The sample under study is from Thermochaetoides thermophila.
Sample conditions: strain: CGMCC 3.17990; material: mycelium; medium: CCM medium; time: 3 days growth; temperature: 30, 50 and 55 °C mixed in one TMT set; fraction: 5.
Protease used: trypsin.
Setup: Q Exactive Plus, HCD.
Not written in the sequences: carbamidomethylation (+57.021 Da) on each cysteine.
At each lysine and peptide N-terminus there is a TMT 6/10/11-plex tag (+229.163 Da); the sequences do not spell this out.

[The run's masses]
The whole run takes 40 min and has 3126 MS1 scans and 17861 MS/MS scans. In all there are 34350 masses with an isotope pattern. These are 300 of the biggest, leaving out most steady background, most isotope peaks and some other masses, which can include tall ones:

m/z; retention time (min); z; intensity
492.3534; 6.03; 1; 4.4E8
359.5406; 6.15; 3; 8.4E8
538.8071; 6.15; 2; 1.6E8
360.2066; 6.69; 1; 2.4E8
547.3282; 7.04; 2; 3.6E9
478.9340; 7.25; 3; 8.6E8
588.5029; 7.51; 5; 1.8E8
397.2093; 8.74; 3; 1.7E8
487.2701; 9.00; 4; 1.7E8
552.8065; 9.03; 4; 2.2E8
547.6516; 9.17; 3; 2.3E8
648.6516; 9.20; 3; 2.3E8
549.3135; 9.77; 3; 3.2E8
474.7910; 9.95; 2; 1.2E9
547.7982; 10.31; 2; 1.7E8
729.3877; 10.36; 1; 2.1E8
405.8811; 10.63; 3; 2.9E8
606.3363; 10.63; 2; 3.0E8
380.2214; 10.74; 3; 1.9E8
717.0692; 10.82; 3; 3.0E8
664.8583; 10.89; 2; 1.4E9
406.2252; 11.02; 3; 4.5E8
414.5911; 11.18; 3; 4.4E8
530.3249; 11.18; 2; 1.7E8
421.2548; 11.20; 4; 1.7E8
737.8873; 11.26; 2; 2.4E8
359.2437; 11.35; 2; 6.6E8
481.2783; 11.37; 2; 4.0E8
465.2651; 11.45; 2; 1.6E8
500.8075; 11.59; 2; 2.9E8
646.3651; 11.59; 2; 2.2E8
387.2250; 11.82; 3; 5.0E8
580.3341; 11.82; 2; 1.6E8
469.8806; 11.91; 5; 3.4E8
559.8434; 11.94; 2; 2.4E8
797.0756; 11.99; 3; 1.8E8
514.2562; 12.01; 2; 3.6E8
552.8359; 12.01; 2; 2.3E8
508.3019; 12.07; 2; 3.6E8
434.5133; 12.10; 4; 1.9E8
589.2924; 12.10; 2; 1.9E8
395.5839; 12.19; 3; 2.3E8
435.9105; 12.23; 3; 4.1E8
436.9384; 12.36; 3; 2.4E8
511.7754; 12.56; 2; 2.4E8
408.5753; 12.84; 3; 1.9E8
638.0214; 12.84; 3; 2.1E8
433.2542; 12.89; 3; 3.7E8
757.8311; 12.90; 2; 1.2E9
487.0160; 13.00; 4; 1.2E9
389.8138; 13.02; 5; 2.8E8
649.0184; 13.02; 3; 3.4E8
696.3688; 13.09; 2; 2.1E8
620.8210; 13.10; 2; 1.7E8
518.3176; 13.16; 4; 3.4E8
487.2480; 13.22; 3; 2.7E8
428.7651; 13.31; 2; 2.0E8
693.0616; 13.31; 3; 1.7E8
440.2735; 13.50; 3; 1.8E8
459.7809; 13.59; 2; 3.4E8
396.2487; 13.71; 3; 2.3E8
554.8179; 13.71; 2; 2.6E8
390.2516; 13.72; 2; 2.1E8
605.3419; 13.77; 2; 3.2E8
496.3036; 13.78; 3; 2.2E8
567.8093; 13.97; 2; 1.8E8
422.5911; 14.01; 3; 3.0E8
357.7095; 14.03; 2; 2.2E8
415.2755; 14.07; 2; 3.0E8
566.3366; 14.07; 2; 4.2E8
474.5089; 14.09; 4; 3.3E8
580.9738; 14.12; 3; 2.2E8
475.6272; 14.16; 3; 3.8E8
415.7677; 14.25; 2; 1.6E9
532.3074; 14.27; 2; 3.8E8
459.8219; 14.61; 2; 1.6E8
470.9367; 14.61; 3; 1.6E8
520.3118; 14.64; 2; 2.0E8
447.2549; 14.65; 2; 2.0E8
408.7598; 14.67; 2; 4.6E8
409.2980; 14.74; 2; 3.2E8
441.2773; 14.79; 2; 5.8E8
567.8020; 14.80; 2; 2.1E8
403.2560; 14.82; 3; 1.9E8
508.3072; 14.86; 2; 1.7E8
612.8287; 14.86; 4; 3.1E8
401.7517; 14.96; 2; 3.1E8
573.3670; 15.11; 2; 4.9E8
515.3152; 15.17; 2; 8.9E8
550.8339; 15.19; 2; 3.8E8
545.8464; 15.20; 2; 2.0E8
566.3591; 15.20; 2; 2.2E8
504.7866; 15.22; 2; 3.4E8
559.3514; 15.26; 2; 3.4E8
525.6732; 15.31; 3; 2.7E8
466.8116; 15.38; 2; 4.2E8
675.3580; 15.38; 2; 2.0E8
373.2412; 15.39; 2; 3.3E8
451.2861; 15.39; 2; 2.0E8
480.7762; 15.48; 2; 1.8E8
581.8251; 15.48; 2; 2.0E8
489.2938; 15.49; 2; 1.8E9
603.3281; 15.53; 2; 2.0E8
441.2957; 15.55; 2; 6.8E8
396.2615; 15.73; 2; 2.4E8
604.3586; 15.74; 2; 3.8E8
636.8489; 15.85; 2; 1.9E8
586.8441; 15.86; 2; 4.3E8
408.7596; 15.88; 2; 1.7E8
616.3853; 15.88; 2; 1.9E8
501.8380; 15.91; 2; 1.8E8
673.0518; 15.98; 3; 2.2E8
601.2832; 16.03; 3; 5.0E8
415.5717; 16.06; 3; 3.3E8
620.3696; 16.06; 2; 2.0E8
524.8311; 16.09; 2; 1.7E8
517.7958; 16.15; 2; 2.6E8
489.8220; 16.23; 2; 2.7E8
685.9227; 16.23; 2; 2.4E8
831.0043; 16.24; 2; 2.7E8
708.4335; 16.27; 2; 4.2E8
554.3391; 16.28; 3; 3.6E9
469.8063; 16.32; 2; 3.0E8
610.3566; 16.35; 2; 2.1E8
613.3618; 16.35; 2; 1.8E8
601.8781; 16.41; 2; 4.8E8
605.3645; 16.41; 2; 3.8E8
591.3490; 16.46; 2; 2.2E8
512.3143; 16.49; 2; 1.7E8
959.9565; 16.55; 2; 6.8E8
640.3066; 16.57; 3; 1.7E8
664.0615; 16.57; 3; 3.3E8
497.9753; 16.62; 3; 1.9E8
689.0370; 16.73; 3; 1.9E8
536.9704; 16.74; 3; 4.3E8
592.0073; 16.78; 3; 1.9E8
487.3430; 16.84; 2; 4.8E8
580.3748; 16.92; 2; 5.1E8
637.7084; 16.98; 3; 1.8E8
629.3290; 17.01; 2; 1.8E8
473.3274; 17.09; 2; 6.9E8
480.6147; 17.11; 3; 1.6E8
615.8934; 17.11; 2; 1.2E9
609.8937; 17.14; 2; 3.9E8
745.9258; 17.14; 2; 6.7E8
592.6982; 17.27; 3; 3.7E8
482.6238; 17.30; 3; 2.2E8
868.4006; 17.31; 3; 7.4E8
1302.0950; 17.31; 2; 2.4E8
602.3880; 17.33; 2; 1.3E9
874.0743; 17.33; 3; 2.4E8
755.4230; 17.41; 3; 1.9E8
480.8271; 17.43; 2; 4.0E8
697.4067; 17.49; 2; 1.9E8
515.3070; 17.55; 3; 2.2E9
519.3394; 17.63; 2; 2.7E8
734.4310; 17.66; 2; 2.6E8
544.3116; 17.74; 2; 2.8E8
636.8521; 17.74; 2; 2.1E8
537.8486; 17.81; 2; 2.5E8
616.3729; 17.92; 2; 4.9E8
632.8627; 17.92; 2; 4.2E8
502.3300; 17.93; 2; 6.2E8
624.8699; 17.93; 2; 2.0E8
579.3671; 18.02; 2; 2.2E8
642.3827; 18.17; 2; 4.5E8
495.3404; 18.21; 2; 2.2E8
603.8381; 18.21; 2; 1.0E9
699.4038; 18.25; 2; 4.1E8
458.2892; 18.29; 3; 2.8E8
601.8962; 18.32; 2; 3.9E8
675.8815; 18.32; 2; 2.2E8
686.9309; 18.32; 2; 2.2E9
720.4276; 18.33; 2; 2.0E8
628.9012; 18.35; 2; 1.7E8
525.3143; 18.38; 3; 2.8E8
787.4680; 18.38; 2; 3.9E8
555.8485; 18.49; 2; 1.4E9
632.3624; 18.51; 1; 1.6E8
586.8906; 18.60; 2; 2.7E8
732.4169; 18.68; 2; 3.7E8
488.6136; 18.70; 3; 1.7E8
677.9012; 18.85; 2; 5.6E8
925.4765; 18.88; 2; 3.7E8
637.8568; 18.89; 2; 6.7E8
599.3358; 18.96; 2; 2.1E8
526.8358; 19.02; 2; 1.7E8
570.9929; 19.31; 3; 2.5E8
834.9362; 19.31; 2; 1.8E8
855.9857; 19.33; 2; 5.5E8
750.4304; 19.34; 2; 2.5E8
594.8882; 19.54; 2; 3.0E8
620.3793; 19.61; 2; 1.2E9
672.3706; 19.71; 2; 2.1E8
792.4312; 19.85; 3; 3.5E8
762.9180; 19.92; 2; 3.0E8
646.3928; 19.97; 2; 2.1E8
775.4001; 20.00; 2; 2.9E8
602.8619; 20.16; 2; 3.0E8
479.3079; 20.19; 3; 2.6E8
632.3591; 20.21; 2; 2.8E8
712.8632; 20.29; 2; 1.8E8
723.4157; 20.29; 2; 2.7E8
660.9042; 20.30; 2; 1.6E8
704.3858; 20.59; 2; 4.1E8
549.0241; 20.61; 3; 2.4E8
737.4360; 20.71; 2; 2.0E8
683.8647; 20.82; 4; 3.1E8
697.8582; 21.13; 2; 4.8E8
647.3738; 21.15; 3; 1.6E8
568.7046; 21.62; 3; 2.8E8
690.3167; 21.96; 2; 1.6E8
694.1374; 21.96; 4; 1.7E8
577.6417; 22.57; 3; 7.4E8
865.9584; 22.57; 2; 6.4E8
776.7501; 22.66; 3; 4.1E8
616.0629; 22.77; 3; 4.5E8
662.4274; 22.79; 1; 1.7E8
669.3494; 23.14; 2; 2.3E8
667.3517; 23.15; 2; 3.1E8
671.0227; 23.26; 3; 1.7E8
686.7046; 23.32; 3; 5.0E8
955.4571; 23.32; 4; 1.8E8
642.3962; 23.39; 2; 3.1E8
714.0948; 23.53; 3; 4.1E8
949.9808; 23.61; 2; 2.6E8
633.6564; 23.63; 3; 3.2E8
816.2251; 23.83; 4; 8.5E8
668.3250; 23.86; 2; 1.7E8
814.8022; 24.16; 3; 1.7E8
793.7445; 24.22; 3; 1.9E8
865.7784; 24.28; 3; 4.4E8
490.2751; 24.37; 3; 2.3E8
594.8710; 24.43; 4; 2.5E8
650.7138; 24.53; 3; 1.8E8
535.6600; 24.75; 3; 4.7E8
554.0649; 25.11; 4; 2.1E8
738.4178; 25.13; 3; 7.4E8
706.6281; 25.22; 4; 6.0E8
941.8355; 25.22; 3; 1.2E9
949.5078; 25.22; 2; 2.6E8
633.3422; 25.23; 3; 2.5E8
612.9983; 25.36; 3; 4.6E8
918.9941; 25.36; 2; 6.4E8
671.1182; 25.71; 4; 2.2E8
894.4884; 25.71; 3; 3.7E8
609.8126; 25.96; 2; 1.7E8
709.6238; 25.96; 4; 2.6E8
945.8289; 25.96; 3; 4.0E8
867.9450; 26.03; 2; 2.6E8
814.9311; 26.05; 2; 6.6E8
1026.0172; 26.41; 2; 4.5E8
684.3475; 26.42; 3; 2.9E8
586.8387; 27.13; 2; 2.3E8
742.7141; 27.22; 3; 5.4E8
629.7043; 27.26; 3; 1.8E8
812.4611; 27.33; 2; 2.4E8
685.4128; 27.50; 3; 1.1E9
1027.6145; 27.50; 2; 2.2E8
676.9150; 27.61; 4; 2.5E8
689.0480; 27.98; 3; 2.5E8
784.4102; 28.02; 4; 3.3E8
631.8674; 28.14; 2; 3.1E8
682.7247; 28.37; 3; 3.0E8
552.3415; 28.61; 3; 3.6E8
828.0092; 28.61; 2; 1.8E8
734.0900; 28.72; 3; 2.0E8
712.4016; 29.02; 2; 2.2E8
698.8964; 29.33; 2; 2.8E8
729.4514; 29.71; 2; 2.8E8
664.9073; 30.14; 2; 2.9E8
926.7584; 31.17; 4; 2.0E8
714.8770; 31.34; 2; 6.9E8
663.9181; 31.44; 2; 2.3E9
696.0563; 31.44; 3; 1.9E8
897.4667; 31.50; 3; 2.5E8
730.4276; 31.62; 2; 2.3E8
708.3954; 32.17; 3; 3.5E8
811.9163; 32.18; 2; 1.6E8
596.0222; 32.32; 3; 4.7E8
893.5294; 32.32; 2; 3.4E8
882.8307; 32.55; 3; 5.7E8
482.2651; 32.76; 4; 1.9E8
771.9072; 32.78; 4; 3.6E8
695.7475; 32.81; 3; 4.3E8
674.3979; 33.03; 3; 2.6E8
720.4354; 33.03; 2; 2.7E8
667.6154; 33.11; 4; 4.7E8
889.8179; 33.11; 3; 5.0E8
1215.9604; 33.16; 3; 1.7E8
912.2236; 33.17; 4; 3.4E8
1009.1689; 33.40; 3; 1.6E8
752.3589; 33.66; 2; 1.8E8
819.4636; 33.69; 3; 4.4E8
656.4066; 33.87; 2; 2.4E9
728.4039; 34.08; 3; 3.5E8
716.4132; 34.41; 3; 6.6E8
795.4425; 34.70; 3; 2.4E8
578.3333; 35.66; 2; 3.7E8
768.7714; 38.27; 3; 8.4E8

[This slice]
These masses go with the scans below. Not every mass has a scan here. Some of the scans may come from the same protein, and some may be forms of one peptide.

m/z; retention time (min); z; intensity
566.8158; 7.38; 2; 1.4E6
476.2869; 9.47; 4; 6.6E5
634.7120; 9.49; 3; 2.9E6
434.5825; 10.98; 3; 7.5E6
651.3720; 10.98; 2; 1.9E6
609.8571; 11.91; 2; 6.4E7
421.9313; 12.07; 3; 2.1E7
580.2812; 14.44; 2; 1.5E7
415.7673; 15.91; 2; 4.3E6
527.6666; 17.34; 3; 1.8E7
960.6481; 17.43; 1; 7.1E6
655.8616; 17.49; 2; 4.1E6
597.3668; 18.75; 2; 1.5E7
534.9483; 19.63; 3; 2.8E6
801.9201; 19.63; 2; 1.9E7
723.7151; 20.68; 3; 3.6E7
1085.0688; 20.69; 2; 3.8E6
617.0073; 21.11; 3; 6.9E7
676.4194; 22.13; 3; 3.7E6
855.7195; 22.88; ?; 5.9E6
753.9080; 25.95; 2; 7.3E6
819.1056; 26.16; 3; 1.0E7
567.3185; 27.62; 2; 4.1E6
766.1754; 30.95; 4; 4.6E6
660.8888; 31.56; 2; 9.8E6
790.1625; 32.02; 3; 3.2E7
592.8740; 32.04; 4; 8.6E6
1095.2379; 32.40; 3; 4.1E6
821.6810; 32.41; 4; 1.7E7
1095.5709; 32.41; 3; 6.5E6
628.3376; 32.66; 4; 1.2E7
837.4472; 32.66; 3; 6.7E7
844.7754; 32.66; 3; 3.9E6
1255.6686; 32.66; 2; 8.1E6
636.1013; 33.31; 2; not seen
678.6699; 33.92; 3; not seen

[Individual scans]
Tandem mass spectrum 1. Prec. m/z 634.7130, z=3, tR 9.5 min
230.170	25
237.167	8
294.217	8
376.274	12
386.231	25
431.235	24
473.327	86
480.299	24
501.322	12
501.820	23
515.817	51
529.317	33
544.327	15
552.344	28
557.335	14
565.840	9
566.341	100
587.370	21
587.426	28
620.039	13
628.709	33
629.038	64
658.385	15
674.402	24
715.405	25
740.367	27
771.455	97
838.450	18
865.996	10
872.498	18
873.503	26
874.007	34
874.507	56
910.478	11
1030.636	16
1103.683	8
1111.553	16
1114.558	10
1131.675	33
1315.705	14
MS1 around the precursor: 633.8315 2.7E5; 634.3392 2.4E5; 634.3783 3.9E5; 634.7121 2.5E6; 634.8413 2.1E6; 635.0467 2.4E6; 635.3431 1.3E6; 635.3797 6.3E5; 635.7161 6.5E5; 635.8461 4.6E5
Interpreted peaks: 230.170: whole tag, 237.167: y2²⁺, 294.217: b1²⁺, 376.274: y1, 386.231: y5²⁺, 473.327: y2, 480.299: b5²⁺, 515.817: b6²⁺, 557.335: b7-H2O²⁺, 566.341: b7²⁺, 587.370: y3, 587.426: b1, 628.709: precursor-H2O³⁺, 629.038: precursor-NH3³⁺, 658.385: b9²⁺, 674.402: y4, 715.405: b10²⁺, 771.455: y5, 872.498: y6, 1030.636: b6, 1103.683: a7, 1131.675: b7, 1315.705: y11
Best match: KPTSSATPSNPK (prob. 0.99)
From: Protein arginine N-methyltransferase (CTHT_0005770, G0RY83, Chaetomium thermophilum)
Probably co-isolated: EGIPPDQQR [z=2] - 431.235: y3, 529.317: b3, 740.367: y6, 838.450: b6, 910.478: y8

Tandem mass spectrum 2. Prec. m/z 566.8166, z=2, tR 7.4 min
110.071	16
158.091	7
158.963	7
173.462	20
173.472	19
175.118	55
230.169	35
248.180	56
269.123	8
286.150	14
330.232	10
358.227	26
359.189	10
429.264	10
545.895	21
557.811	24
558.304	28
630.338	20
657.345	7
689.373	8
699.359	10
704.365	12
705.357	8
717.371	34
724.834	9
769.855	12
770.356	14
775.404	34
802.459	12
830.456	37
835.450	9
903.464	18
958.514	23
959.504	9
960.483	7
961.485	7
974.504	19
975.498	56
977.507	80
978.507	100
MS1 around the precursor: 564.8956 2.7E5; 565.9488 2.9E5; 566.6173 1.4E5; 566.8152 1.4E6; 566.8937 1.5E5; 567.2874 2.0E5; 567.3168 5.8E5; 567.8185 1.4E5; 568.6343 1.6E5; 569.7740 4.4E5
Interpreted peaks: 158.091: y1-NH3, 175.118: y1, 230.169: whole tag, 286.150: y2-NH3, 330.232: a1, 358.227: b1, 429.264: b2, 557.811: precursor-H2O²⁺, 558.304: precursor-NH3²⁺, 630.338: b4, 689.373: a5, 699.359: b5-H2O, 704.365: y6, 717.371: b5, 775.404: y7, 802.459: a6, 830.456: b6, 958.514: b7
Best match: QASNSLQR (prob. 0.99)
From: Uncharacterized protein (CTHT_0060570, G0SF26, Chaetomium thermophilum)

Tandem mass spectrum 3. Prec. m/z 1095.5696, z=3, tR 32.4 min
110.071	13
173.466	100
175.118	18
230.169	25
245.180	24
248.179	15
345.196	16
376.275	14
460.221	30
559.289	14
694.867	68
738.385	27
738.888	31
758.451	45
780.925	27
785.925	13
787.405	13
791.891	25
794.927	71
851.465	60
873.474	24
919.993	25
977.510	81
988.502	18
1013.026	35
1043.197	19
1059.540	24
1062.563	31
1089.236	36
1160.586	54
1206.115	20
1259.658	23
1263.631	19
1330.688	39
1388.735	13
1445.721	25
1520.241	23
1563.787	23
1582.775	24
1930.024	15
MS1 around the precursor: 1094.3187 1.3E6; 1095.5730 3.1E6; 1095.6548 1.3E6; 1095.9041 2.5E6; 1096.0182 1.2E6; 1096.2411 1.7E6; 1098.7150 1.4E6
Interpreted peaks: 110.071: immonium H, 175.118: y1, 230.169: whole tag, 345.196: b1, 460.221: b2, 559.289: b3, 694.867: b8²⁺, 738.385: b9²⁺, 738.888: b9²⁺ isotope, 758.451: y7, 785.925: b10-H2O²⁺, 787.405: b5, 791.891: y15²⁺, 794.927: b10²⁺, 851.465: b11²⁺, 873.474: y8, 919.993: b12²⁺, 977.510: b13²⁺, 988.502: y9, 1013.026: b14²⁺, 1059.540: y10, 1062.563: b15²⁺, 1089.236: precursor-H2O³⁺, 1160.586: y11, 1206.115: b18²⁺, 1259.658: y12, 1263.631: b19²⁺, 1330.688: y13, 1388.735: b8, 1445.721: y14, 1582.775: y15
Best match: DDVVEKEDSLIHDAVTADDIANVVSR as its M+1 isotope (prob. 0.99)
From: Putative heat shock protein (CTHT_0058070, G0SCQ6, Chaetomium thermophilum)

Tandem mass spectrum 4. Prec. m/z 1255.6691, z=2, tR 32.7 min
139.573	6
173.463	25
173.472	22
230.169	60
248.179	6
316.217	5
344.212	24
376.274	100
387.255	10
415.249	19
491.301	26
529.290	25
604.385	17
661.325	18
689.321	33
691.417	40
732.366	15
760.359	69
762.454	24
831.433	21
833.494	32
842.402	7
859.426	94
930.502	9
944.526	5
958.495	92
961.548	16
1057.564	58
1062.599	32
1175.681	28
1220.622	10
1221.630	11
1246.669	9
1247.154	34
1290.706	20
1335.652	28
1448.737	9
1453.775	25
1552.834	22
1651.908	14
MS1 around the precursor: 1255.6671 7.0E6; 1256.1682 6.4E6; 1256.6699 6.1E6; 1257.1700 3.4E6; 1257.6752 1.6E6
Interpreted peaks: 230.169: whole tag, 316.217: a1, 344.212: b1, 376.274: y1, 387.255: a2, 415.249: b2, 491.301: y2, 529.290: b3, 604.385: y3, 661.325: a4, 689.321: b4, 691.417: y4, 732.366: a5, 760.359: b5, 762.454: y5, 831.433: a6, 833.494: y6, 842.402: b6-NH3, 859.426: b6, 930.502: a7, 944.526: y7-NH3, 958.495: b7, 961.548: y7, 1057.564: b8, 1062.599: y8, 1175.681: y9, 1220.622: b9, 1221.630: b9 isotope, 1246.669: precursor-H2O²⁺, 1247.154: precursor-NH3²⁺, 1290.706: y10, 1335.652: b10, 1448.737: b11, 1453.775: y11, 1552.834: y12, 1651.908: y13
Best match: NANCAVVVYDITQAASLDK (prob. 0.99)
From: GTP-binding protein ypt5 (CTHT_0073810, G0SHY4, Chaetomium thermophilum)

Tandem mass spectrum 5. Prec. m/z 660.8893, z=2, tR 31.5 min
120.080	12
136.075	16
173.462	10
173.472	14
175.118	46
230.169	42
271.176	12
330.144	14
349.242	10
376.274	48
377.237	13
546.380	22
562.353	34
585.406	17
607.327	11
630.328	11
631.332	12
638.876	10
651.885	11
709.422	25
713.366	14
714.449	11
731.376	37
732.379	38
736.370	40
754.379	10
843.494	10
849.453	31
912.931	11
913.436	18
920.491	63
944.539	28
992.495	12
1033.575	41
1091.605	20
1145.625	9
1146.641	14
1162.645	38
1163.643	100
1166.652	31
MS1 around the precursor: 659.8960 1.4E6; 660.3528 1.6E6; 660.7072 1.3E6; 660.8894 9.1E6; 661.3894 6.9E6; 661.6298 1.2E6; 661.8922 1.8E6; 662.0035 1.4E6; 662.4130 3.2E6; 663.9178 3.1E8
Interpreted peaks: 120.080: immonium F, 175.118: y1, 230.169: whole tag, 271.176: y2-NH3, 349.242: a1, 377.237: b1, 585.406: y5, 607.327: b3, 651.885: precursor-H2O²⁺, 714.449: y6, 736.370: b4, 843.494: y7, 849.453: b5, 920.491: b6, 944.539: y8, 1033.575: b7
Best match: FTEELALLR (prob. 0.99)
From: Large ribosomal subunit protein mL50 (CTHT_0044990, G0S991, Chaetomium thermophilum)

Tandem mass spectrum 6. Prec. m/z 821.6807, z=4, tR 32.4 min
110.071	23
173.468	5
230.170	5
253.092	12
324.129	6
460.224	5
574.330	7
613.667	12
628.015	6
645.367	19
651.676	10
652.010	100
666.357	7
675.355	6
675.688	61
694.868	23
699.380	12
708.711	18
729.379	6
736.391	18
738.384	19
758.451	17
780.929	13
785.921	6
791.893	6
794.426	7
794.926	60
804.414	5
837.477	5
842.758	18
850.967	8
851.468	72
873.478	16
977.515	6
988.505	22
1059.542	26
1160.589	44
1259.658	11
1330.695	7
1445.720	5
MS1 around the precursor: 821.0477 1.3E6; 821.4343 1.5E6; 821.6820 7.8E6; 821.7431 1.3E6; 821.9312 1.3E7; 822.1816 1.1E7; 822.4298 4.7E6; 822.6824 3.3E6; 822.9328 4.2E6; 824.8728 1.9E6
Interpreted peaks: 110.071: immonium H, 230.170: whole tag, 253.092: int HD, 324.129: int HDA, 460.224: b2, 574.330: y5, 613.667: b12³⁺, 645.367: y6, 652.010: b13³⁺, 675.688: b14³⁺, 694.868: b8²⁺, 708.711: b15³⁺, 729.379: b9-H2O²⁺, 738.384: b9²⁺, 758.451: y7, 785.921: b10-H2O²⁺, 791.893: y15²⁺, 794.926: b10²⁺, 804.414: b18³⁺, 842.758: b19³⁺, 851.468: b11²⁺, 873.478: y8, 977.515: b13²⁺, 988.505: y9, 1059.542: y10, 1160.589: y11, 1259.658: y12, 1330.695: y13, 1445.720: y14
Best match: DDVVEKEDSLIHDAVTADDIANVVSR (prob. 0.99)
From: Putative heat shock protein (CTHT_0058070, G0SCQ6, Chaetomium thermophilum)

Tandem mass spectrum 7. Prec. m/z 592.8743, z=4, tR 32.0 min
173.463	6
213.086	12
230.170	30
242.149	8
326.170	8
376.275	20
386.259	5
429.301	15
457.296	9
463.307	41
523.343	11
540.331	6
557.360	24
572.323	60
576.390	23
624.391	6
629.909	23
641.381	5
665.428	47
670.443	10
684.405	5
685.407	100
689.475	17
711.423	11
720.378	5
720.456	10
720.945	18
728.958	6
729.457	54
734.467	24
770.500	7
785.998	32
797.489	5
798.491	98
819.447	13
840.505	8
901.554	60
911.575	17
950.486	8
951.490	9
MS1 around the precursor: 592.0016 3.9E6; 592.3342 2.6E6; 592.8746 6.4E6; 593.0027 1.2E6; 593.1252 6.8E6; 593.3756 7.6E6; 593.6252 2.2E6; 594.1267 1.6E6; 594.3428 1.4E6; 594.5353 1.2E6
Interpreted peaks: 213.086: int PD, 230.170: whole tag, 242.149: int LQ, 326.170: int PDI, 376.275: y1, 429.301: a2, 457.296: b2, 463.307: y2, 557.360: int QAK, 572.323: b3, 576.390: y3, 629.909: y7²⁺, 641.381: int AKPD, 665.428: y8²⁺, 670.443: int LQAK, 685.407: b4, 689.475: y4, 720.456: y9-H2O²⁺, 720.945: y9-NH3²⁺, 729.457: y9²⁺, 734.467: b9²⁺, 770.500: a5, 785.998: y10²⁺, 798.491: b5, 840.505: b11²⁺, 901.554: y6, 911.575: b6
Best match: NIDLLLQAKPDILSK (prob. 0.99)
From: AP complex subunit beta (CTHT_0019150, G0S302, Chaetomium thermophilum)
Probably co-isolated: M(ox)IETVMLSTFK [z=3] - 523.343: y2, 624.391: y3, 711.423: y4, 720.378: b4, 819.447: b5, 950.486: b6

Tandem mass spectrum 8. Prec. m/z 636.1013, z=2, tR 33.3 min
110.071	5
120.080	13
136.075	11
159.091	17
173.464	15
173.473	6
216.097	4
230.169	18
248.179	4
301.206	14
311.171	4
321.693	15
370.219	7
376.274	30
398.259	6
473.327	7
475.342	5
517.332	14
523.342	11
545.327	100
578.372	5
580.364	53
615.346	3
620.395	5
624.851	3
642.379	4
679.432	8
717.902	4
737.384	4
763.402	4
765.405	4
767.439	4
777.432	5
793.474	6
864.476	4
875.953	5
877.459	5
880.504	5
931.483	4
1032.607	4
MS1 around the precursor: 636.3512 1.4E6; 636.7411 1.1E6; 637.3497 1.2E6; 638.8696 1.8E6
Interpreted peaks: nothing assigned
Best match: not identified

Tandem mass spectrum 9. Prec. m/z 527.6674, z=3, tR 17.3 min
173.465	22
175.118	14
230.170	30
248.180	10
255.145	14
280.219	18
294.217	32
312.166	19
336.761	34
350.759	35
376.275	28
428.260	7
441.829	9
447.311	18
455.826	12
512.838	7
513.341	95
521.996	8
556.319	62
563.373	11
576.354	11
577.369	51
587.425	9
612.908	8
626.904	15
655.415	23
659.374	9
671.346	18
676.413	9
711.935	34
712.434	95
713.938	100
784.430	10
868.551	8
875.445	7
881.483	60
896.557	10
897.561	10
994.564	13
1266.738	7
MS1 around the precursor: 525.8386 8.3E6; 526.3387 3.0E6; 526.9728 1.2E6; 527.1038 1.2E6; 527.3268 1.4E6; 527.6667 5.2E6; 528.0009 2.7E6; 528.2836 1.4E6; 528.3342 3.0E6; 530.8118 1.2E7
Interpreted peaks: 175.118: y1, 230.170: whole tag, 255.145: y2-NH3, 294.217: b1²⁺, 312.166: y3-NH3, 350.759: b2²⁺, 428.260: y4, 447.311: b4-NH3²⁺, 455.826: b4²⁺, 513.341: b5²⁺, 521.996: precursor-NH3³⁺, 556.319: y5, 577.369: b6²⁺, 587.425: b1, 626.904: b7²⁺, 655.415: b8²⁺, 671.346: y6, 784.430: y7, 881.483: y8, 994.564: y9
Best match: KLPLDQVGPR (prob. 0.99)
From: GTP-binding protein ypt5 (CTHT_0073810, G0SHY4, Chaetomium thermophilum)

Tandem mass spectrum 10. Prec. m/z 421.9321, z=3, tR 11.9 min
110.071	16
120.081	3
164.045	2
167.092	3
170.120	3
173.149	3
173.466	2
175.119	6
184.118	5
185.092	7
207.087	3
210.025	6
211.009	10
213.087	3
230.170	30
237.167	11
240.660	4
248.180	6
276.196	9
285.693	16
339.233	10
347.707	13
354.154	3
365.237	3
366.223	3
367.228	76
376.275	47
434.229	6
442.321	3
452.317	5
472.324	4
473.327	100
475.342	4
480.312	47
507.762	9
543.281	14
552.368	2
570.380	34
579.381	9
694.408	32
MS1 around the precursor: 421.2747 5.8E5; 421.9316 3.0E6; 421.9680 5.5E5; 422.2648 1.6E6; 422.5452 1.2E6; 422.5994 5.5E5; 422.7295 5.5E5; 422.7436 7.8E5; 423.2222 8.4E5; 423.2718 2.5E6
Interpreted peaks: 110.071: immonium H, 184.118: b1²⁺, 185.092: int DP-CO, 213.087: int DP, 230.170: whole tag, 237.167: y2²⁺, 240.660: b2²⁺, 285.693: y3²⁺, 339.233: a1, 347.707: b4²⁺, 367.228: b1, 376.275: y1, 452.317: a2, 473.327: y2, 480.312: b2, 552.368: y3-H2O, 570.380: y3, 579.381: b3, 694.408: b4
Best match: HLVDPPK (prob. 0.99)
From: Large ribosomal subunit protein mL50 (CTHT_0044990, G0S991, Chaetomium thermophilum)

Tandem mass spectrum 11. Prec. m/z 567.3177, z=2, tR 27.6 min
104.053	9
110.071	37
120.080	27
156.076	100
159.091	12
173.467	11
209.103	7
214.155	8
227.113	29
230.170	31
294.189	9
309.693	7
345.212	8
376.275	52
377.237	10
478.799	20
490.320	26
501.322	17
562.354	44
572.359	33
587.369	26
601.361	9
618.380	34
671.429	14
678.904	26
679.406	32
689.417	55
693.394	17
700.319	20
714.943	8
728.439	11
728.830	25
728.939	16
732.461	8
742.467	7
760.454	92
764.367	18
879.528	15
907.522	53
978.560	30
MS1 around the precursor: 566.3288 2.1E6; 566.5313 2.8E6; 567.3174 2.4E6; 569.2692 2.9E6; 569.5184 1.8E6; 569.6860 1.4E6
Interpreted peaks: 110.071: immonium H, 120.080: immonium F, 156.076: y1, 209.103: y2-H2O, 227.113: y2, 230.170: whole tag, 377.237: b1, 490.320: b2, 618.380: b3, 689.417: b4, 732.461: a5, 760.454: b5, 879.528: a6, 907.522: b6, 978.560: b7
Best match: FLQAAFAH (prob. 0.99)
From: NAD(+) diphosphatase (CTHT_0023570, G0S500, Chaetomium thermophilum)

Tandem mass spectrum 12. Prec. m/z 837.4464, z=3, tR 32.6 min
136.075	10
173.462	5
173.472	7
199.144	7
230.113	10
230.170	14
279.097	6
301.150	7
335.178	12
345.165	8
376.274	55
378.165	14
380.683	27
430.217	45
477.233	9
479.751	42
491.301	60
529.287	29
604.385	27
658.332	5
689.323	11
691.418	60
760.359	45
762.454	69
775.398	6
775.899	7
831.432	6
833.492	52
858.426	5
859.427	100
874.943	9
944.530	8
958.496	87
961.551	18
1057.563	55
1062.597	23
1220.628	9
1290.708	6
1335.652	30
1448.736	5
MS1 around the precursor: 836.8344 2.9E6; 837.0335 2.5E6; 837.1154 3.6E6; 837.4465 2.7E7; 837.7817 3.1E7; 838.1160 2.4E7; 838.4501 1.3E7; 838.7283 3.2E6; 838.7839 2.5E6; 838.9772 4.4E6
The same neutral mass as scan 4, in a different charge state and at about the same time. Recurring here: that scan's y2, y3, y4, y5, y6, y7, y8 and y10.
Interpreted peaks: 136.075: immonium Y, 199.144: int VV, 230.113: int TQ, 230.170: whole tag, 279.097: int YD, 301.150: int TQA, 376.274: y1, 378.165: int VYD, 477.233: int VVYD, 491.301: y2, 529.287: b3, 604.385: y3, 689.323: b4, 691.418: y4, 760.359: b5, 762.454: y5, 831.432: a6, 833.492: y6, 859.427: b6, 944.530: y7-NH3, 958.496: b7, 961.551: y7, 1057.563: b8, 1062.597: y8, 1220.628: b9, 1290.708: y10, 1335.652: b10, 1448.736: b11
Best match: NANCAVVVYDITQAASLDK (prob. 0.99)
From: GTP-binding protein ypt5 (CTHT_0073810, G0SHY4, Chaetomium thermophilum)

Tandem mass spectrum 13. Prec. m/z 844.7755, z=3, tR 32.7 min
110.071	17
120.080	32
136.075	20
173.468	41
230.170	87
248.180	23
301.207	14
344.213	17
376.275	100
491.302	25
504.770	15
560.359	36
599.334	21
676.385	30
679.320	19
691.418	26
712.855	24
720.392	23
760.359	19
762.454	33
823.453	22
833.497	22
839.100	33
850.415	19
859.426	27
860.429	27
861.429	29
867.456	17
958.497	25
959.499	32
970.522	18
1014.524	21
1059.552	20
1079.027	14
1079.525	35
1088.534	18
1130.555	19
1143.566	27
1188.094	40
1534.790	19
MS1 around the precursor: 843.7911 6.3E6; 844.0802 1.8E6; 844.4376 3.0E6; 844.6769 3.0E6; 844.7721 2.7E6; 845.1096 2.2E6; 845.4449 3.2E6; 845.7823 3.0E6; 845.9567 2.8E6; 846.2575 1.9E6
Against scan 4, this peptide measures about 21.98 Da heavier. Shared peaks include that scan's b5, b6, b7, y1, y2, y4, y5 and y6.
Interpreted peaks: 136.075: immonium Y, 230.170: whole tag, 344.213: b1, 376.275: y1, 491.302: y2, 691.418: y4, 760.359: b5, 762.454: y5, 833.497: y6, 839.100: precursor-NH3³⁺, 859.426: b6, 860.429: b6 isotope, 861.429: b6 2nd isotope, 958.497: b7
Best match: NANCAVVVYDITQAASLDK with a sodium ion in place of a proton (+21.982 Da); the site is not settled (prob. 0.90)
From: GTP-binding protein ypt5 (CTHT_0073810, G0SHY4, Chaetomium thermophilum)

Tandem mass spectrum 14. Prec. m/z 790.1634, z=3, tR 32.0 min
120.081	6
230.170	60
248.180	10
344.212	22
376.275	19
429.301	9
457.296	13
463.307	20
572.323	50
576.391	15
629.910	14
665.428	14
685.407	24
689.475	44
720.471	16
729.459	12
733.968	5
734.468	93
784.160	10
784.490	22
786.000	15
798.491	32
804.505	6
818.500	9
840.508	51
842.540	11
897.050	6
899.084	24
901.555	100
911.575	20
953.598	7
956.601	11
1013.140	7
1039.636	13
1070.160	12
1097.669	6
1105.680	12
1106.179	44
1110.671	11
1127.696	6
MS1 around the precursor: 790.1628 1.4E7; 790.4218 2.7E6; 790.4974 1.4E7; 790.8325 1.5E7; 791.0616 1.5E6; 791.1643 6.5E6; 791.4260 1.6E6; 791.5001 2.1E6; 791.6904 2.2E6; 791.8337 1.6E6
Same neutral mass as scan 7, at another charge and at about the same time. Recurring here: scan 7's y2, y3, y4, y6, y7²⁺, y8²⁺, y9²⁺ and y10²⁺.
Interpreted peaks: 230.170: whole tag, 344.212: b1, 376.275: y1, 429.301: a2, 457.296: b2, 463.307: y2, 572.323: b3, 576.391: y3, 629.910: y7²⁺, 665.428: y8²⁺, 685.407: b4, 689.475: y4, 729.459: y9²⁺, 734.468: b9²⁺, 784.160: precursor-H2O³⁺, 784.490: precursor-NH3³⁺, 786.000: y10²⁺, 798.491: b5, 804.505: y5, 840.508: b11²⁺, 842.540: y11²⁺, 897.050: b12²⁺, 899.084: y12²⁺, 901.555: y6, 911.575: b6, 953.598: b13²⁺, 956.601: y13²⁺, 1013.140: y14²⁺, 1039.636: b7, 1110.671: b8
Best match: NIDLLLQAKPDILSK (prob. 0.99)
From: AP complex subunit beta (CTHT_0019150, G0S302, Chaetomium thermophilum)

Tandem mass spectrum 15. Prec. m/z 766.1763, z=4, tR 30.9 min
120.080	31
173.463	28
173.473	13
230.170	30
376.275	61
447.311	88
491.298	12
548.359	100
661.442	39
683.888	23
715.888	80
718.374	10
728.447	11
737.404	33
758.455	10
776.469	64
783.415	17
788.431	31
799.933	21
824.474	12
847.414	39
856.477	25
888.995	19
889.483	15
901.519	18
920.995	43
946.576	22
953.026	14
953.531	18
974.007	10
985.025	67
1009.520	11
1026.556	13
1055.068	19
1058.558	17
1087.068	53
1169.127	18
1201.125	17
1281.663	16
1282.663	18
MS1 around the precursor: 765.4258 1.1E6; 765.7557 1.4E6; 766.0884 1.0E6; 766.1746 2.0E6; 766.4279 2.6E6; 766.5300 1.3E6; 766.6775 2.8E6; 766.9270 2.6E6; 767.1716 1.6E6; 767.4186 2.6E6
Interpreted peaks: 120.080: immonium F, 230.170: whole tag, 376.275: y1, 447.311: y2, 548.359: y3, 661.442: y4, 715.888: b9²⁺, 718.374: b5, 758.455: y5-H2O, 776.469: y5, 783.415: b6-CH4SO, 799.933: b11²⁺, 847.414: b6, 856.477: b12²⁺, 920.995: b13²⁺, 946.576: y7, 985.025: b14²⁺, 1058.558: b15²⁺, 1087.068: b16²⁺, 1201.125: b18²⁺
Best match: M(ox)NLGGEPEKPALEQFGIDLTAK (prob. 0.99)
From: Putative heat shock protein (CTHT_0058070, G0SCQ6, Chaetomium thermophilum)

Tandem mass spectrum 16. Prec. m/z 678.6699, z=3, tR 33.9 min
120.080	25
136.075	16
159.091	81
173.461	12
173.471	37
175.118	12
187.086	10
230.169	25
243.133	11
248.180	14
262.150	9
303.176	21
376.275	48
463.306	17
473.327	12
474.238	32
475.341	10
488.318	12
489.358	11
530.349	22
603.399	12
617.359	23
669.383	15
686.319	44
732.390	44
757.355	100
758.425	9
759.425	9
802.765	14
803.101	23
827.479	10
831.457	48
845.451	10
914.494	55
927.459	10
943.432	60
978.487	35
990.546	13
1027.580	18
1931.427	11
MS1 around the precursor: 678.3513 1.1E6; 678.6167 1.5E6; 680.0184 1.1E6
Interpreted peaks: 159.091: immonium W, 175.118: y1, 230.169: whole tag, 243.133: int EI, 262.150: y2, 474.238: b2, 488.318: y4, 617.359: y5, 686.319: b4, 732.390: y6, 757.355: b5, 831.457: y7, 914.494: y8-CH4SO, 943.432: b6, 978.487: y8, 1027.580: y9-CH4SO
Best match: EDPDAWLM(ox)VDEILSR (prob. 0.99)
From: Exportin-1 C-terminal domain-containing protein (CTHT_0002400, G0RZB7, Chaetomium thermophilum)

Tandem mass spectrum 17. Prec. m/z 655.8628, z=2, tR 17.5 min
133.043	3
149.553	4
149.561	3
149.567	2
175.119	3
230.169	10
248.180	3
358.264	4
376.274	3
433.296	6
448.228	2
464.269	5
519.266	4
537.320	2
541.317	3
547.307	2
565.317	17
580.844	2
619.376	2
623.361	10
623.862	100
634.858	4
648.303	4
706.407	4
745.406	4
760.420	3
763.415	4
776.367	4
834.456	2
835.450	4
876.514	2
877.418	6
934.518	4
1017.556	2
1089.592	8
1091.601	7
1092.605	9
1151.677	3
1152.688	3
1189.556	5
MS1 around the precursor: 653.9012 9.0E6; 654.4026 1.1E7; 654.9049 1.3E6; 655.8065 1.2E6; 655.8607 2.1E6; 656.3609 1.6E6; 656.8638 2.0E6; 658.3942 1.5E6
Interpreted peaks: 230.169: whole tag, 358.264: y1-H2O, 376.274: y1, 433.296: y2, 541.317: b3-CH4SO, 619.376: y3, 623.862: precursor-CH4SO²⁺, 706.407: y4, 835.450: y5, 934.518: y6
Best match: M(ox)VESWGK (prob. 0.90)
From: Large ribosomal subunit protein mL50 (CTHT_0044990, G0S991, Chaetomium thermophilum)

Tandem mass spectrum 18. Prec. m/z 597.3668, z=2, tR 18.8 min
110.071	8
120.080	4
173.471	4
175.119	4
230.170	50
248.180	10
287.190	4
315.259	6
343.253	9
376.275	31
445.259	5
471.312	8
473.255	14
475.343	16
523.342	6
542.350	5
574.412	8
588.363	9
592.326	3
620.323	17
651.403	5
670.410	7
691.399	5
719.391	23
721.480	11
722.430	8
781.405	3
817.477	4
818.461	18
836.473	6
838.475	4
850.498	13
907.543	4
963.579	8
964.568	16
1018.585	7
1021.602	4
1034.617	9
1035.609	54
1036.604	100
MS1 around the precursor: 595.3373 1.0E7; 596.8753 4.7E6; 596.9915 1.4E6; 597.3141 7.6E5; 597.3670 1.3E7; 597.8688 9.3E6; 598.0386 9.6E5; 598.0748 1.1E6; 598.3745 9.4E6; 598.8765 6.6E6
Interpreted peaks: 120.080: immonium F, 230.170: whole tag, 287.190: b1, 376.275: y1, 445.259: a3, 473.255: b3, 475.343: y2, 574.412: y3, 588.363: precursor-H2O²⁺, 592.326: a4, 620.323: b4, 691.399: a5, 719.391: b5, 721.480: y4, 818.461: b6, 907.543: y6
Best match: GGEFVVK (prob. 0.99)
From: Large ribosomal subunit protein mL50 (CTHT_0044990, G0S991, Chaetomium thermophilum)

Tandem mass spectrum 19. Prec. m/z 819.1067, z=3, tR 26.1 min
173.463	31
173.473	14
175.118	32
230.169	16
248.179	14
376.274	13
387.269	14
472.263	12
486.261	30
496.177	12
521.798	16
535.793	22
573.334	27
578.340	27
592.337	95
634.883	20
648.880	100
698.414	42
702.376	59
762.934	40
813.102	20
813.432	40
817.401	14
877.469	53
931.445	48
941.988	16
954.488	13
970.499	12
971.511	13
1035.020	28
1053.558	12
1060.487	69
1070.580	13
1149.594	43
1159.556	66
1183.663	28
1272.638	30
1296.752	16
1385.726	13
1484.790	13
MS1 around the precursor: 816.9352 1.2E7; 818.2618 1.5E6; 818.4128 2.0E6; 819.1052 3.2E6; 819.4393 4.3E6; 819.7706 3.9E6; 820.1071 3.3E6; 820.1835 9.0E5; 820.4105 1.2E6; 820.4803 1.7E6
Interpreted peaks: 175.118: y1, 230.169: whole tag, 387.269: y3, 486.261: b6²⁺, 535.793: b7²⁺, 573.334: y5, 592.337: b8²⁺, 648.880: b9²⁺, 698.414: b10²⁺, 702.376: y6, 762.934: b11²⁺, 813.102: precursor-H2O³⁺, 813.432: precursor-NH3³⁺, 817.401: y7, 877.469: b13²⁺, 931.445: y8, 941.988: b14²⁺, 954.488: b6-NH3, 970.499: b15²⁺, 971.511: b6, 1035.020: b16²⁺, 1053.558: b7-NH3, 1060.487: y9, 1070.580: b7, 1159.556: y10, 1183.663: b8, 1272.638: y11, 1296.752: b9, 1385.726: y12, 1484.790: y13
Best match: MVRPEEVLIVENDEGEIVR (prob. 0.99)
From: Exportin-1 C-terminal domain-containing protein (CTHT_0002400, G0RZB7, Chaetomium thermophilum)

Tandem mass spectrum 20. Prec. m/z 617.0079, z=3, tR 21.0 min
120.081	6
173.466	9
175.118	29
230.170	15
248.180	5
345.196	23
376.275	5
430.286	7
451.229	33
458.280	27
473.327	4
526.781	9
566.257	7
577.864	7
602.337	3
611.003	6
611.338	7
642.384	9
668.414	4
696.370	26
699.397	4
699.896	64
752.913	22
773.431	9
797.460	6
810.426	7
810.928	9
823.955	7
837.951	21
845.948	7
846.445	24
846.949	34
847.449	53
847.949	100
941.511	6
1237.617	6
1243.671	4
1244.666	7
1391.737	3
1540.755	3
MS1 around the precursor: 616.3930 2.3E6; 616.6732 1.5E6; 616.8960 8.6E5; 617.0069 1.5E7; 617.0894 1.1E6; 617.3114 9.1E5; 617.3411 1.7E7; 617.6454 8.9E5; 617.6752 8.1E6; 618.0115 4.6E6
Interpreted peaks: 120.081: immonium F, 175.118: y1, 230.170: whole tag, 345.196: b1, 430.286: a2, 451.229: y3, 458.280: b2, 526.781: y6²⁺, 566.257: y4, 577.864: b6²⁺, 602.337: int KED, 611.003: precursor-H2O³⁺, 611.338: precursor-H2O³⁺ isotope, 642.384: b7²⁺, 668.414: b4, 696.370: y9²⁺, 699.896: b8²⁺, 752.913: y10²⁺, 773.431: b9²⁺, 797.460: b5, 837.951: b10²⁺, 941.511: int PLEKED, 1391.737: y9
Best match: DIPLEKEDFER (prob. 0.99)
From: Sterol 24-C-methyltransferase (CTHT_0006340, G0RYD9, Chaetomium thermophilum)

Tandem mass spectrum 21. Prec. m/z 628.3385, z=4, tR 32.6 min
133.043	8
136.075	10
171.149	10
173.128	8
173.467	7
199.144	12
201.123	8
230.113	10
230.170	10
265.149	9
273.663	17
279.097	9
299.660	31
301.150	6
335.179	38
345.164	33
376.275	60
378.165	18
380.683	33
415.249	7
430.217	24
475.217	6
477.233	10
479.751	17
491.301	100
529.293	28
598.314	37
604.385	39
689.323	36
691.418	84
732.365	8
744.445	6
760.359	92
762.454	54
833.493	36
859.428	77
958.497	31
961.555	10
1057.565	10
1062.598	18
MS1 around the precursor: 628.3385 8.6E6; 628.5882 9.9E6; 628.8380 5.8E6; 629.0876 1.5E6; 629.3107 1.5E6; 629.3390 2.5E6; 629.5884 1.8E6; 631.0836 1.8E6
Same neutral mass as scan 4, at another charge and at about the same time. Shared peaks include scan 4's y1, y2, y3, y4, y5, y6, y7 and y8.
Interpreted peaks: 133.043: immonium C(cam), 136.075: immonium Y, 171.149: int VV-CO, 173.128: int SL-CO, 199.144: int VV, 201.123: int SL, 230.113: int TQ, 230.170: whole tag, 279.097: int YD, 301.150: int TQA, 376.275: y1, 378.165: int VYD, 415.249: b2, 477.233: int VVYD, 491.301: y2, 529.293: b3, 604.385: y3, 689.323: b4, 691.418: y4, 732.365: a5, 744.445: y5-H2O, 760.359: b5, 762.454: y5, 833.493: y6, 859.428: b6, 958.497: b7, 961.555: y7, 1057.565: b8, 1062.598: y8
Best match: NANCAVVVYDITQAASLDK (prob. 0.99)
From: GTP-binding protein ypt5 (CTHT_0073810, G0SHY4, Chaetomium thermophilum)

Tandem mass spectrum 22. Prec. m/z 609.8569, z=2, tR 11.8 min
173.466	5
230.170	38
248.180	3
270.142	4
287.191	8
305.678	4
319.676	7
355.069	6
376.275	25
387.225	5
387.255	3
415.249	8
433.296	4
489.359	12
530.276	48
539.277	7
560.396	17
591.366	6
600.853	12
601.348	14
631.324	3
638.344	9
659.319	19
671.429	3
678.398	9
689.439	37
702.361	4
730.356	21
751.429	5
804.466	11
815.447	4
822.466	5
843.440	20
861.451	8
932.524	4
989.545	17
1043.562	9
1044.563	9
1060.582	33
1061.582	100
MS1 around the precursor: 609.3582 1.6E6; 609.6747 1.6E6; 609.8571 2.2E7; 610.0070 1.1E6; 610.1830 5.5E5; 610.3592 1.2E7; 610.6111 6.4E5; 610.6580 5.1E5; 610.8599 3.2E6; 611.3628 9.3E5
Interpreted peaks: 230.170: whole tag, 287.191: b1, 376.275: y1, 387.255: a2, 415.249: b2, 489.359: y2, 530.276: b3, 560.396: y3, 600.853: precursor-H2O²⁺, 601.348: precursor-NH3²⁺, 631.324: a4, 659.319: b4, 671.429: y4-H2O, 689.439: y4, 702.361: a5, 730.356: b5, 804.466: y5, 815.447: a6, 843.440: b6, 932.524: y6
Best match: GQDEALK (prob. 0.99)
From: Putative heat shock protein (CTHT_0058070, G0SCQ6, Chaetomium thermophilum)

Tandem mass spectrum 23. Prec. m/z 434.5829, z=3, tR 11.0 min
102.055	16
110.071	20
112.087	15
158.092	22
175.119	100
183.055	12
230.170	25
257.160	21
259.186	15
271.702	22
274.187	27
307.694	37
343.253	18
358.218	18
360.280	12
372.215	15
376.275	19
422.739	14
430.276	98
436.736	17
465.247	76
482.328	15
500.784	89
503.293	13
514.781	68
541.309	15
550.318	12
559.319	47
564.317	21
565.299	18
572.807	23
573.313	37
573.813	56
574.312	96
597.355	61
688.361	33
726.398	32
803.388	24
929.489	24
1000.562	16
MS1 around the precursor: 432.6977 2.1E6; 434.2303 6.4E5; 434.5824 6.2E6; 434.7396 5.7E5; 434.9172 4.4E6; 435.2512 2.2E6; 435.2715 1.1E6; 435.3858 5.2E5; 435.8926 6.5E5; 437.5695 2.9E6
Interpreted peaks: 102.055: immonium E, 112.087: immonium R-NH3, 158.092: y1-NH3, 175.119: y1, 230.170: whole tag, 257.160: y2-NH3, 274.187: y2, 307.694: b3²⁺, 343.253: b1, 372.215: b4²⁺, 430.276: y4, 436.736: b5²⁺, 465.247: b6²⁺, 482.328: b2-NH3, 514.781: b7²⁺, 541.309: y5-H2O, 559.319: y5, 564.317: b8²⁺, 597.355: b3-NH3, 688.361: y6, 726.398: b4-NH3, 803.388: y7, 929.489: b6
Best match: LRDEEGVVR (prob. 0.99)
From: D-arabinose 1-dehydrogenase [NAD(P)+]-like protein (CTHT_0046510, G0S9N3, Chaetomium thermophilum)

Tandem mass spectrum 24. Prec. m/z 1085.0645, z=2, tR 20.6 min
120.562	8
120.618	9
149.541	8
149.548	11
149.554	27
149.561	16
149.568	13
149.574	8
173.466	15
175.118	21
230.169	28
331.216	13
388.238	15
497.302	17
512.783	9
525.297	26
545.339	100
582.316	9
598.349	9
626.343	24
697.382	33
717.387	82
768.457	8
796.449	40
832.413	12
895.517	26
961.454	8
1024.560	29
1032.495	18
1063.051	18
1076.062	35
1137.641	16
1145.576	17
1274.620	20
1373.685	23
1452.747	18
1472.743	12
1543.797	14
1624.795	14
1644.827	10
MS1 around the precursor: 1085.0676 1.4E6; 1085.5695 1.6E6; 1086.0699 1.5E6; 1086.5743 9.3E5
Interpreted peaks: 175.118: y1, 230.169: whole tag, 331.216: b1, 388.238: b2, 497.302: a3, 525.297: b3, 545.339: y5, 598.349: a4, 626.343: b4, 697.382: b5, 717.387: y7, 768.457: a6, 796.449: b6, 832.413: y8, 895.517: b7, 961.454: y9, 1024.560: b8, 1032.495: y10, 1076.062: precursor-H2O²⁺, 1137.641: b9, 1145.576: y11, 1274.620: y12, 1373.685: y13, 1452.747: b12, 1472.743: y14, 1543.797: y15, 1624.795: b14, 1644.827: y16
Best match: TGHTAVVEIAEDGDGLTVR (prob. 0.99)
From: Putative heat shock protein (CTHT_0058070, G0SCQ6, Chaetomium thermophilum)

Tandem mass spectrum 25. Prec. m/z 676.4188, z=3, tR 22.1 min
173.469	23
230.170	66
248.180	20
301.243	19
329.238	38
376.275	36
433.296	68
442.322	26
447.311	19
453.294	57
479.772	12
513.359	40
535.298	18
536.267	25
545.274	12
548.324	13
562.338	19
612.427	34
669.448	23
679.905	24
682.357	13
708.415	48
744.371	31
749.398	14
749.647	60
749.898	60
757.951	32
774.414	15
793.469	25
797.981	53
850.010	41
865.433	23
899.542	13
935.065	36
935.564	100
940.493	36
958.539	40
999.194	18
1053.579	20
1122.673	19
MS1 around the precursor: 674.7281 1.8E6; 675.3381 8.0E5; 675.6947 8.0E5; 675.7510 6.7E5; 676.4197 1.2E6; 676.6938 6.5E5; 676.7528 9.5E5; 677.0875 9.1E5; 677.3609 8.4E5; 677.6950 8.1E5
Interpreted peaks: 230.170: whole tag, 301.243: a1, 329.238: b1, 376.275: y1, 433.296: y2, 442.322: b2, 453.294: y4²⁺, 513.359: b3, 548.324: y3, 612.427: b4, 669.448: b5, 679.905: y9²⁺, 708.415: y10²⁺, 757.951: y11²⁺, 793.469: y12²⁺, 797.981: b12²⁺, 850.010: y13²⁺, 1122.673: b10
Best match: VLAVGPGALDKDGK (prob. 0.99)
From: Putative mitochondrial 10 kDa heat shock protein (CTHT_0031390, G0S4L1, Chaetomium thermophilum)

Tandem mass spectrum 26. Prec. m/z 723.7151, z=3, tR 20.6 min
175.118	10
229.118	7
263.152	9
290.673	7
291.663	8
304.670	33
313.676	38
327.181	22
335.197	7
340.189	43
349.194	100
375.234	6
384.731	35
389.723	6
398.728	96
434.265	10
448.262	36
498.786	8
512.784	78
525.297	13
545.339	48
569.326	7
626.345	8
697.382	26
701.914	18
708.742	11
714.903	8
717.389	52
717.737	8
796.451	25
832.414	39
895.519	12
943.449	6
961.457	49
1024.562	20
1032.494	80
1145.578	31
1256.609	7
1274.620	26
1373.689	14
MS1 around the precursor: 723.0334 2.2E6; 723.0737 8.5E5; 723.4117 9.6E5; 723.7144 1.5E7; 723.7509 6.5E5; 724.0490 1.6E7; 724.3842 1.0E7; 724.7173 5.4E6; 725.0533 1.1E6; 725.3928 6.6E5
Same neutral mass as scan 24, in a different charge state and at about the same time. Recurring here: scan 24's y5, y7, y8, y9, y10, y11, y12 and y13.
Interpreted peaks: 175.118: y1, 229.118: int VE, 263.152: b3²⁺, 304.670: b4-H2O²⁺, 313.676: b4²⁺, 340.189: b5-H2O²⁺, 349.194: b5²⁺, 375.234: y3, 389.723: b6-H2O²⁺, 398.728: b6²⁺, 448.262: b7²⁺, 512.784: b8²⁺, 525.297: b3, 545.339: y5, 569.326: b9²⁺, 626.345: b4, 697.382: b5, 717.389: y7, 796.451: b6, 832.414: y8, 895.519: b7, 943.449: y9-H2O, 961.457: y9, 1024.562: b8, 1032.494: y10, 1145.578: y11, 1256.609: y12-H2O, 1274.620: y12, 1373.689: y13
Best match: TGHTAVVEIAEDGDGLTVR (prob. 0.99)
From: Putative heat shock protein (CTHT_0058070, G0SCQ6, Chaetomium thermophilum)

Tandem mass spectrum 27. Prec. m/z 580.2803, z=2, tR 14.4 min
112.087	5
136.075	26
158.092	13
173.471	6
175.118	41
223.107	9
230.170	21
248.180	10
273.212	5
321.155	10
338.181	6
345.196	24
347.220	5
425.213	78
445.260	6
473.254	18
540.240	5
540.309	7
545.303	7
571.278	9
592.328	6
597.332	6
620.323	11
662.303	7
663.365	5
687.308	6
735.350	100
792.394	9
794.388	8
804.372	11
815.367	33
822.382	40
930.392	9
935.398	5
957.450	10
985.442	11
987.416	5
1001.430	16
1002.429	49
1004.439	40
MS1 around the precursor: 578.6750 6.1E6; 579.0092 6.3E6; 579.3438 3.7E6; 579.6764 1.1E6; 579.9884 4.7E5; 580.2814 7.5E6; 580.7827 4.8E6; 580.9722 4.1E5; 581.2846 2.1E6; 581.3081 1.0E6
Interpreted peaks: 112.087: immonium R-NH3, 136.075: immonium Y, 158.092: y1-NH3, 175.118: y1, 230.170: whole tag, 321.155: y2-NH3, 338.181: y2, 345.196: b1, 425.213: y3, 445.260: a2, 473.254: b2, 540.240: y4, 571.278: precursor-H2O²⁺, 592.328: a3, 620.323: b3, 687.308: y5, 735.350: b4, 794.388: a5, 804.372: b5-H2O, 815.367: y6, 822.382: b5, 957.450: a6, 985.442: b6
Best match: DQFDSYR (prob. 0.99)
From: GTP-binding protein ypt5 (CTHT_0073810, G0SHY4, Chaetomium thermophilum)

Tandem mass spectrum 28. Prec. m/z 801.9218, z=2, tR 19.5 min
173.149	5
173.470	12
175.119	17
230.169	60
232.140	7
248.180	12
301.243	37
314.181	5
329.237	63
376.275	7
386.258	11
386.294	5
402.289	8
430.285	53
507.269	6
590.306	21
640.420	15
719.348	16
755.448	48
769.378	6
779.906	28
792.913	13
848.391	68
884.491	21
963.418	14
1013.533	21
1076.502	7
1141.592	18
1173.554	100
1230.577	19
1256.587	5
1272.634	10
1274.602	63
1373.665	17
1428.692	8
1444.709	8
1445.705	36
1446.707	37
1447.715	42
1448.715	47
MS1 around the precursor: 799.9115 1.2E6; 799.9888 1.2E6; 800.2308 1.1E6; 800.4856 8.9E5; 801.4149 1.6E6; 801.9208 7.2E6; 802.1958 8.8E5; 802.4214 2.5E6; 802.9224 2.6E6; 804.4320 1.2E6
Interpreted peaks: 175.119: y1, 230.169: whole tag, 232.140: y2, 301.243: a1, 314.181: y3-NH3, 329.237: b1, 402.289: a2, 430.285: b2, 590.306: y5, 640.420: b4, 719.348: y6, 755.448: b5, 792.913: precursor-H2O²⁺, 848.391: y7, 884.491: b6, 963.418: y8, 1013.533: b7, 1076.502: y9, 1141.592: b8, 1173.554: y10, 1256.587: y11-H2O, 1272.634: b9, 1274.602: y11
Best match: VTPIDEEQMVGR (prob. 0.99)
From: Large ribosomal subunit protein mL50 (CTHT_0044990, G0S991, Chaetomium thermophilum)

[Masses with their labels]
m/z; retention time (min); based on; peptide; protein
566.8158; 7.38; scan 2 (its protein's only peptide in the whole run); QASNSLQR; Uncharacterized protein (G0SF26) (rests on one peptide)
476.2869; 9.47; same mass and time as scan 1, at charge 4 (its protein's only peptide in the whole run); KPTSSATPSNPK; Protein arginine N-methyltransferase (G0RY83) (rests on one peptide)
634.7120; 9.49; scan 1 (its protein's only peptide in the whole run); KPTSSATPSNPK; Protein arginine N-methyltransferase (G0RY83) (rests on one peptide)
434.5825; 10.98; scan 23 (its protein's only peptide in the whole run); LRDEEGVVR; D-arabinose 1-dehydrogenase [NAD(P)+]-like protein (G0S9N3) (rests on one peptide)
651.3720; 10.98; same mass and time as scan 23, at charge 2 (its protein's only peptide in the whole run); LRDEEGVVR; D-arabinose 1-dehydrogenase [NAD(P)+]-like protein (G0S9N3) (rests on one peptide)
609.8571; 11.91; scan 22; GQDEALK; Putative heat shock protein (G0SCQ6)
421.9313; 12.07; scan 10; HLVDPPK; Large ribosomal subunit protein mL50 (G0S991)
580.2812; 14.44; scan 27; DQFDSYR; GTP-binding protein ypt5 (G0SHY4)
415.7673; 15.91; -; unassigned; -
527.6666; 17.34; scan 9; KLPLDQVGPR; GTP-binding protein ypt5 (G0SHY4)
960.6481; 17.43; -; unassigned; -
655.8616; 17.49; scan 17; M(ox)VESWGK; Large ribosomal subunit protein mL50 (G0S991)
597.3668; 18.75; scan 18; GGEFVVK; Large ribosomal subunit protein mL50 (G0S991)
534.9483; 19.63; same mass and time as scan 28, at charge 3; VTPIDEEQMVGR; Large ribosomal subunit protein mL50 (G0S991)
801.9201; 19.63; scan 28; VTPIDEEQMVGR; Large ribosomal subunit protein mL50 (G0S991)
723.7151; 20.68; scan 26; TGHTAVVEIAEDGDGLTVR; Putative heat shock protein (G0SCQ6)
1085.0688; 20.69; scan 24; TGHTAVVEIAEDGDGLTVR; Putative heat shock protein (G0SCQ6)
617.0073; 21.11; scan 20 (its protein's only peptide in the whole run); DIPLEKEDFER; Sterol 24-C-methyltransferase (G0RYD9) (rests on one peptide)
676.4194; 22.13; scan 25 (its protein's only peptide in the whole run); VLAVGPGALDKDGK; Putative mitochondrial 10 kDa heat shock protein (G0S4L1) (rests on one peptide)
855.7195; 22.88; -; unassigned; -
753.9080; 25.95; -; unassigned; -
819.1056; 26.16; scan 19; MVRPEEVLIVENDEGEIVR; Exportin-1 C-terminal domain-containing protein (G0RZB7)
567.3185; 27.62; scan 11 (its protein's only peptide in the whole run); FLQAAFAH; NAD(+) diphosphatase (G0S500) (rests on one peptide)
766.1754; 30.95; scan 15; M(ox)NLGGEPEKPALEQFGIDLTAK; Putative heat shock protein (G0SCQ6)
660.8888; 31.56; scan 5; FTEELALLR; Large ribosomal subunit protein mL50 (G0S991)
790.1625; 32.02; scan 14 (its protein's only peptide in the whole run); NIDLLLQAKPDILSK; AP complex subunit beta (G0S302) (rests on one peptide)
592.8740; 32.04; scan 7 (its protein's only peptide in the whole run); NIDLLLQAKPDILSK; AP complex subunit beta (G0S302) (rests on one peptide)
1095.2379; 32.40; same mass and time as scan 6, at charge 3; DDVVEKEDSLIHDAVTADDIANVVSR; Putative heat shock protein (G0SCQ6)
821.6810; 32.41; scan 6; DDVVEKEDSLIHDAVTADDIANVVSR; Putative heat shock protein (G0SCQ6)
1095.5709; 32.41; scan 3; DDVVEKEDSLIHDAVTADDIANVVSR as its M+1 isotope; Putative heat shock protein (G0SCQ6)
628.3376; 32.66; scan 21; NANCAVVVYDITQAASLDK; GTP-binding protein ypt5 (G0SHY4)
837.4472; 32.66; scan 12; NANCAVVVYDITQAASLDK; GTP-binding protein ypt5 (G0SHY4)
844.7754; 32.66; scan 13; NANCAVVVYDITQAASLDK plus a sodium ion in place of a proton (+21.982 Da), site not determined; GTP-binding protein ypt5 (G0SHY4)
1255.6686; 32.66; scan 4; NANCAVVVYDITQAASLDK; GTP-binding protein ypt5 (G0SHY4)
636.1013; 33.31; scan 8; unassigned; -
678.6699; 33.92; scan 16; EDPDAWLM(ox)VDEILSR; Exportin-1 C-terminal domain-containing protein (G0RZB7)

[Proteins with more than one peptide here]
- Scans 3, 6, 15, 22, 24 and 26: 4 peptides of Putative heat shock protein (CTHT_0058070, G0SCQ6, Chaetomium thermophilum). These scans cover residues 72-93, 437-462, 492-498 and 769-787 of its 802 residues.
- Scans 4, 9, 12, 13, 21 and 27: 3 peptides of GTP-binding protein ypt5 (CTHT_0073810, G0SHY4, Chaetomium thermophilum). These scans cover residues 40-46, 90-108 and 182-191 of its 219 residues.
- Scans 5, 10, 17, 18 and 28: 5 peptides of Large ribosomal subunit protein mL50 (CTHT_0044990, G0S991, Chaetomium thermophilum). These scans cover residues 286-292, 337-343, 370-381, 1109-1117 and 1127-1133 of its 1139 residues.
- Scans 16 and 19: 2 peptides of Exportin-1 C-terminal domain-containing protein (CTHT_0002400, G0RZB7, Chaetomium thermophilum). These scans cover residues 25-39 and 387-405 of its 1043 residues.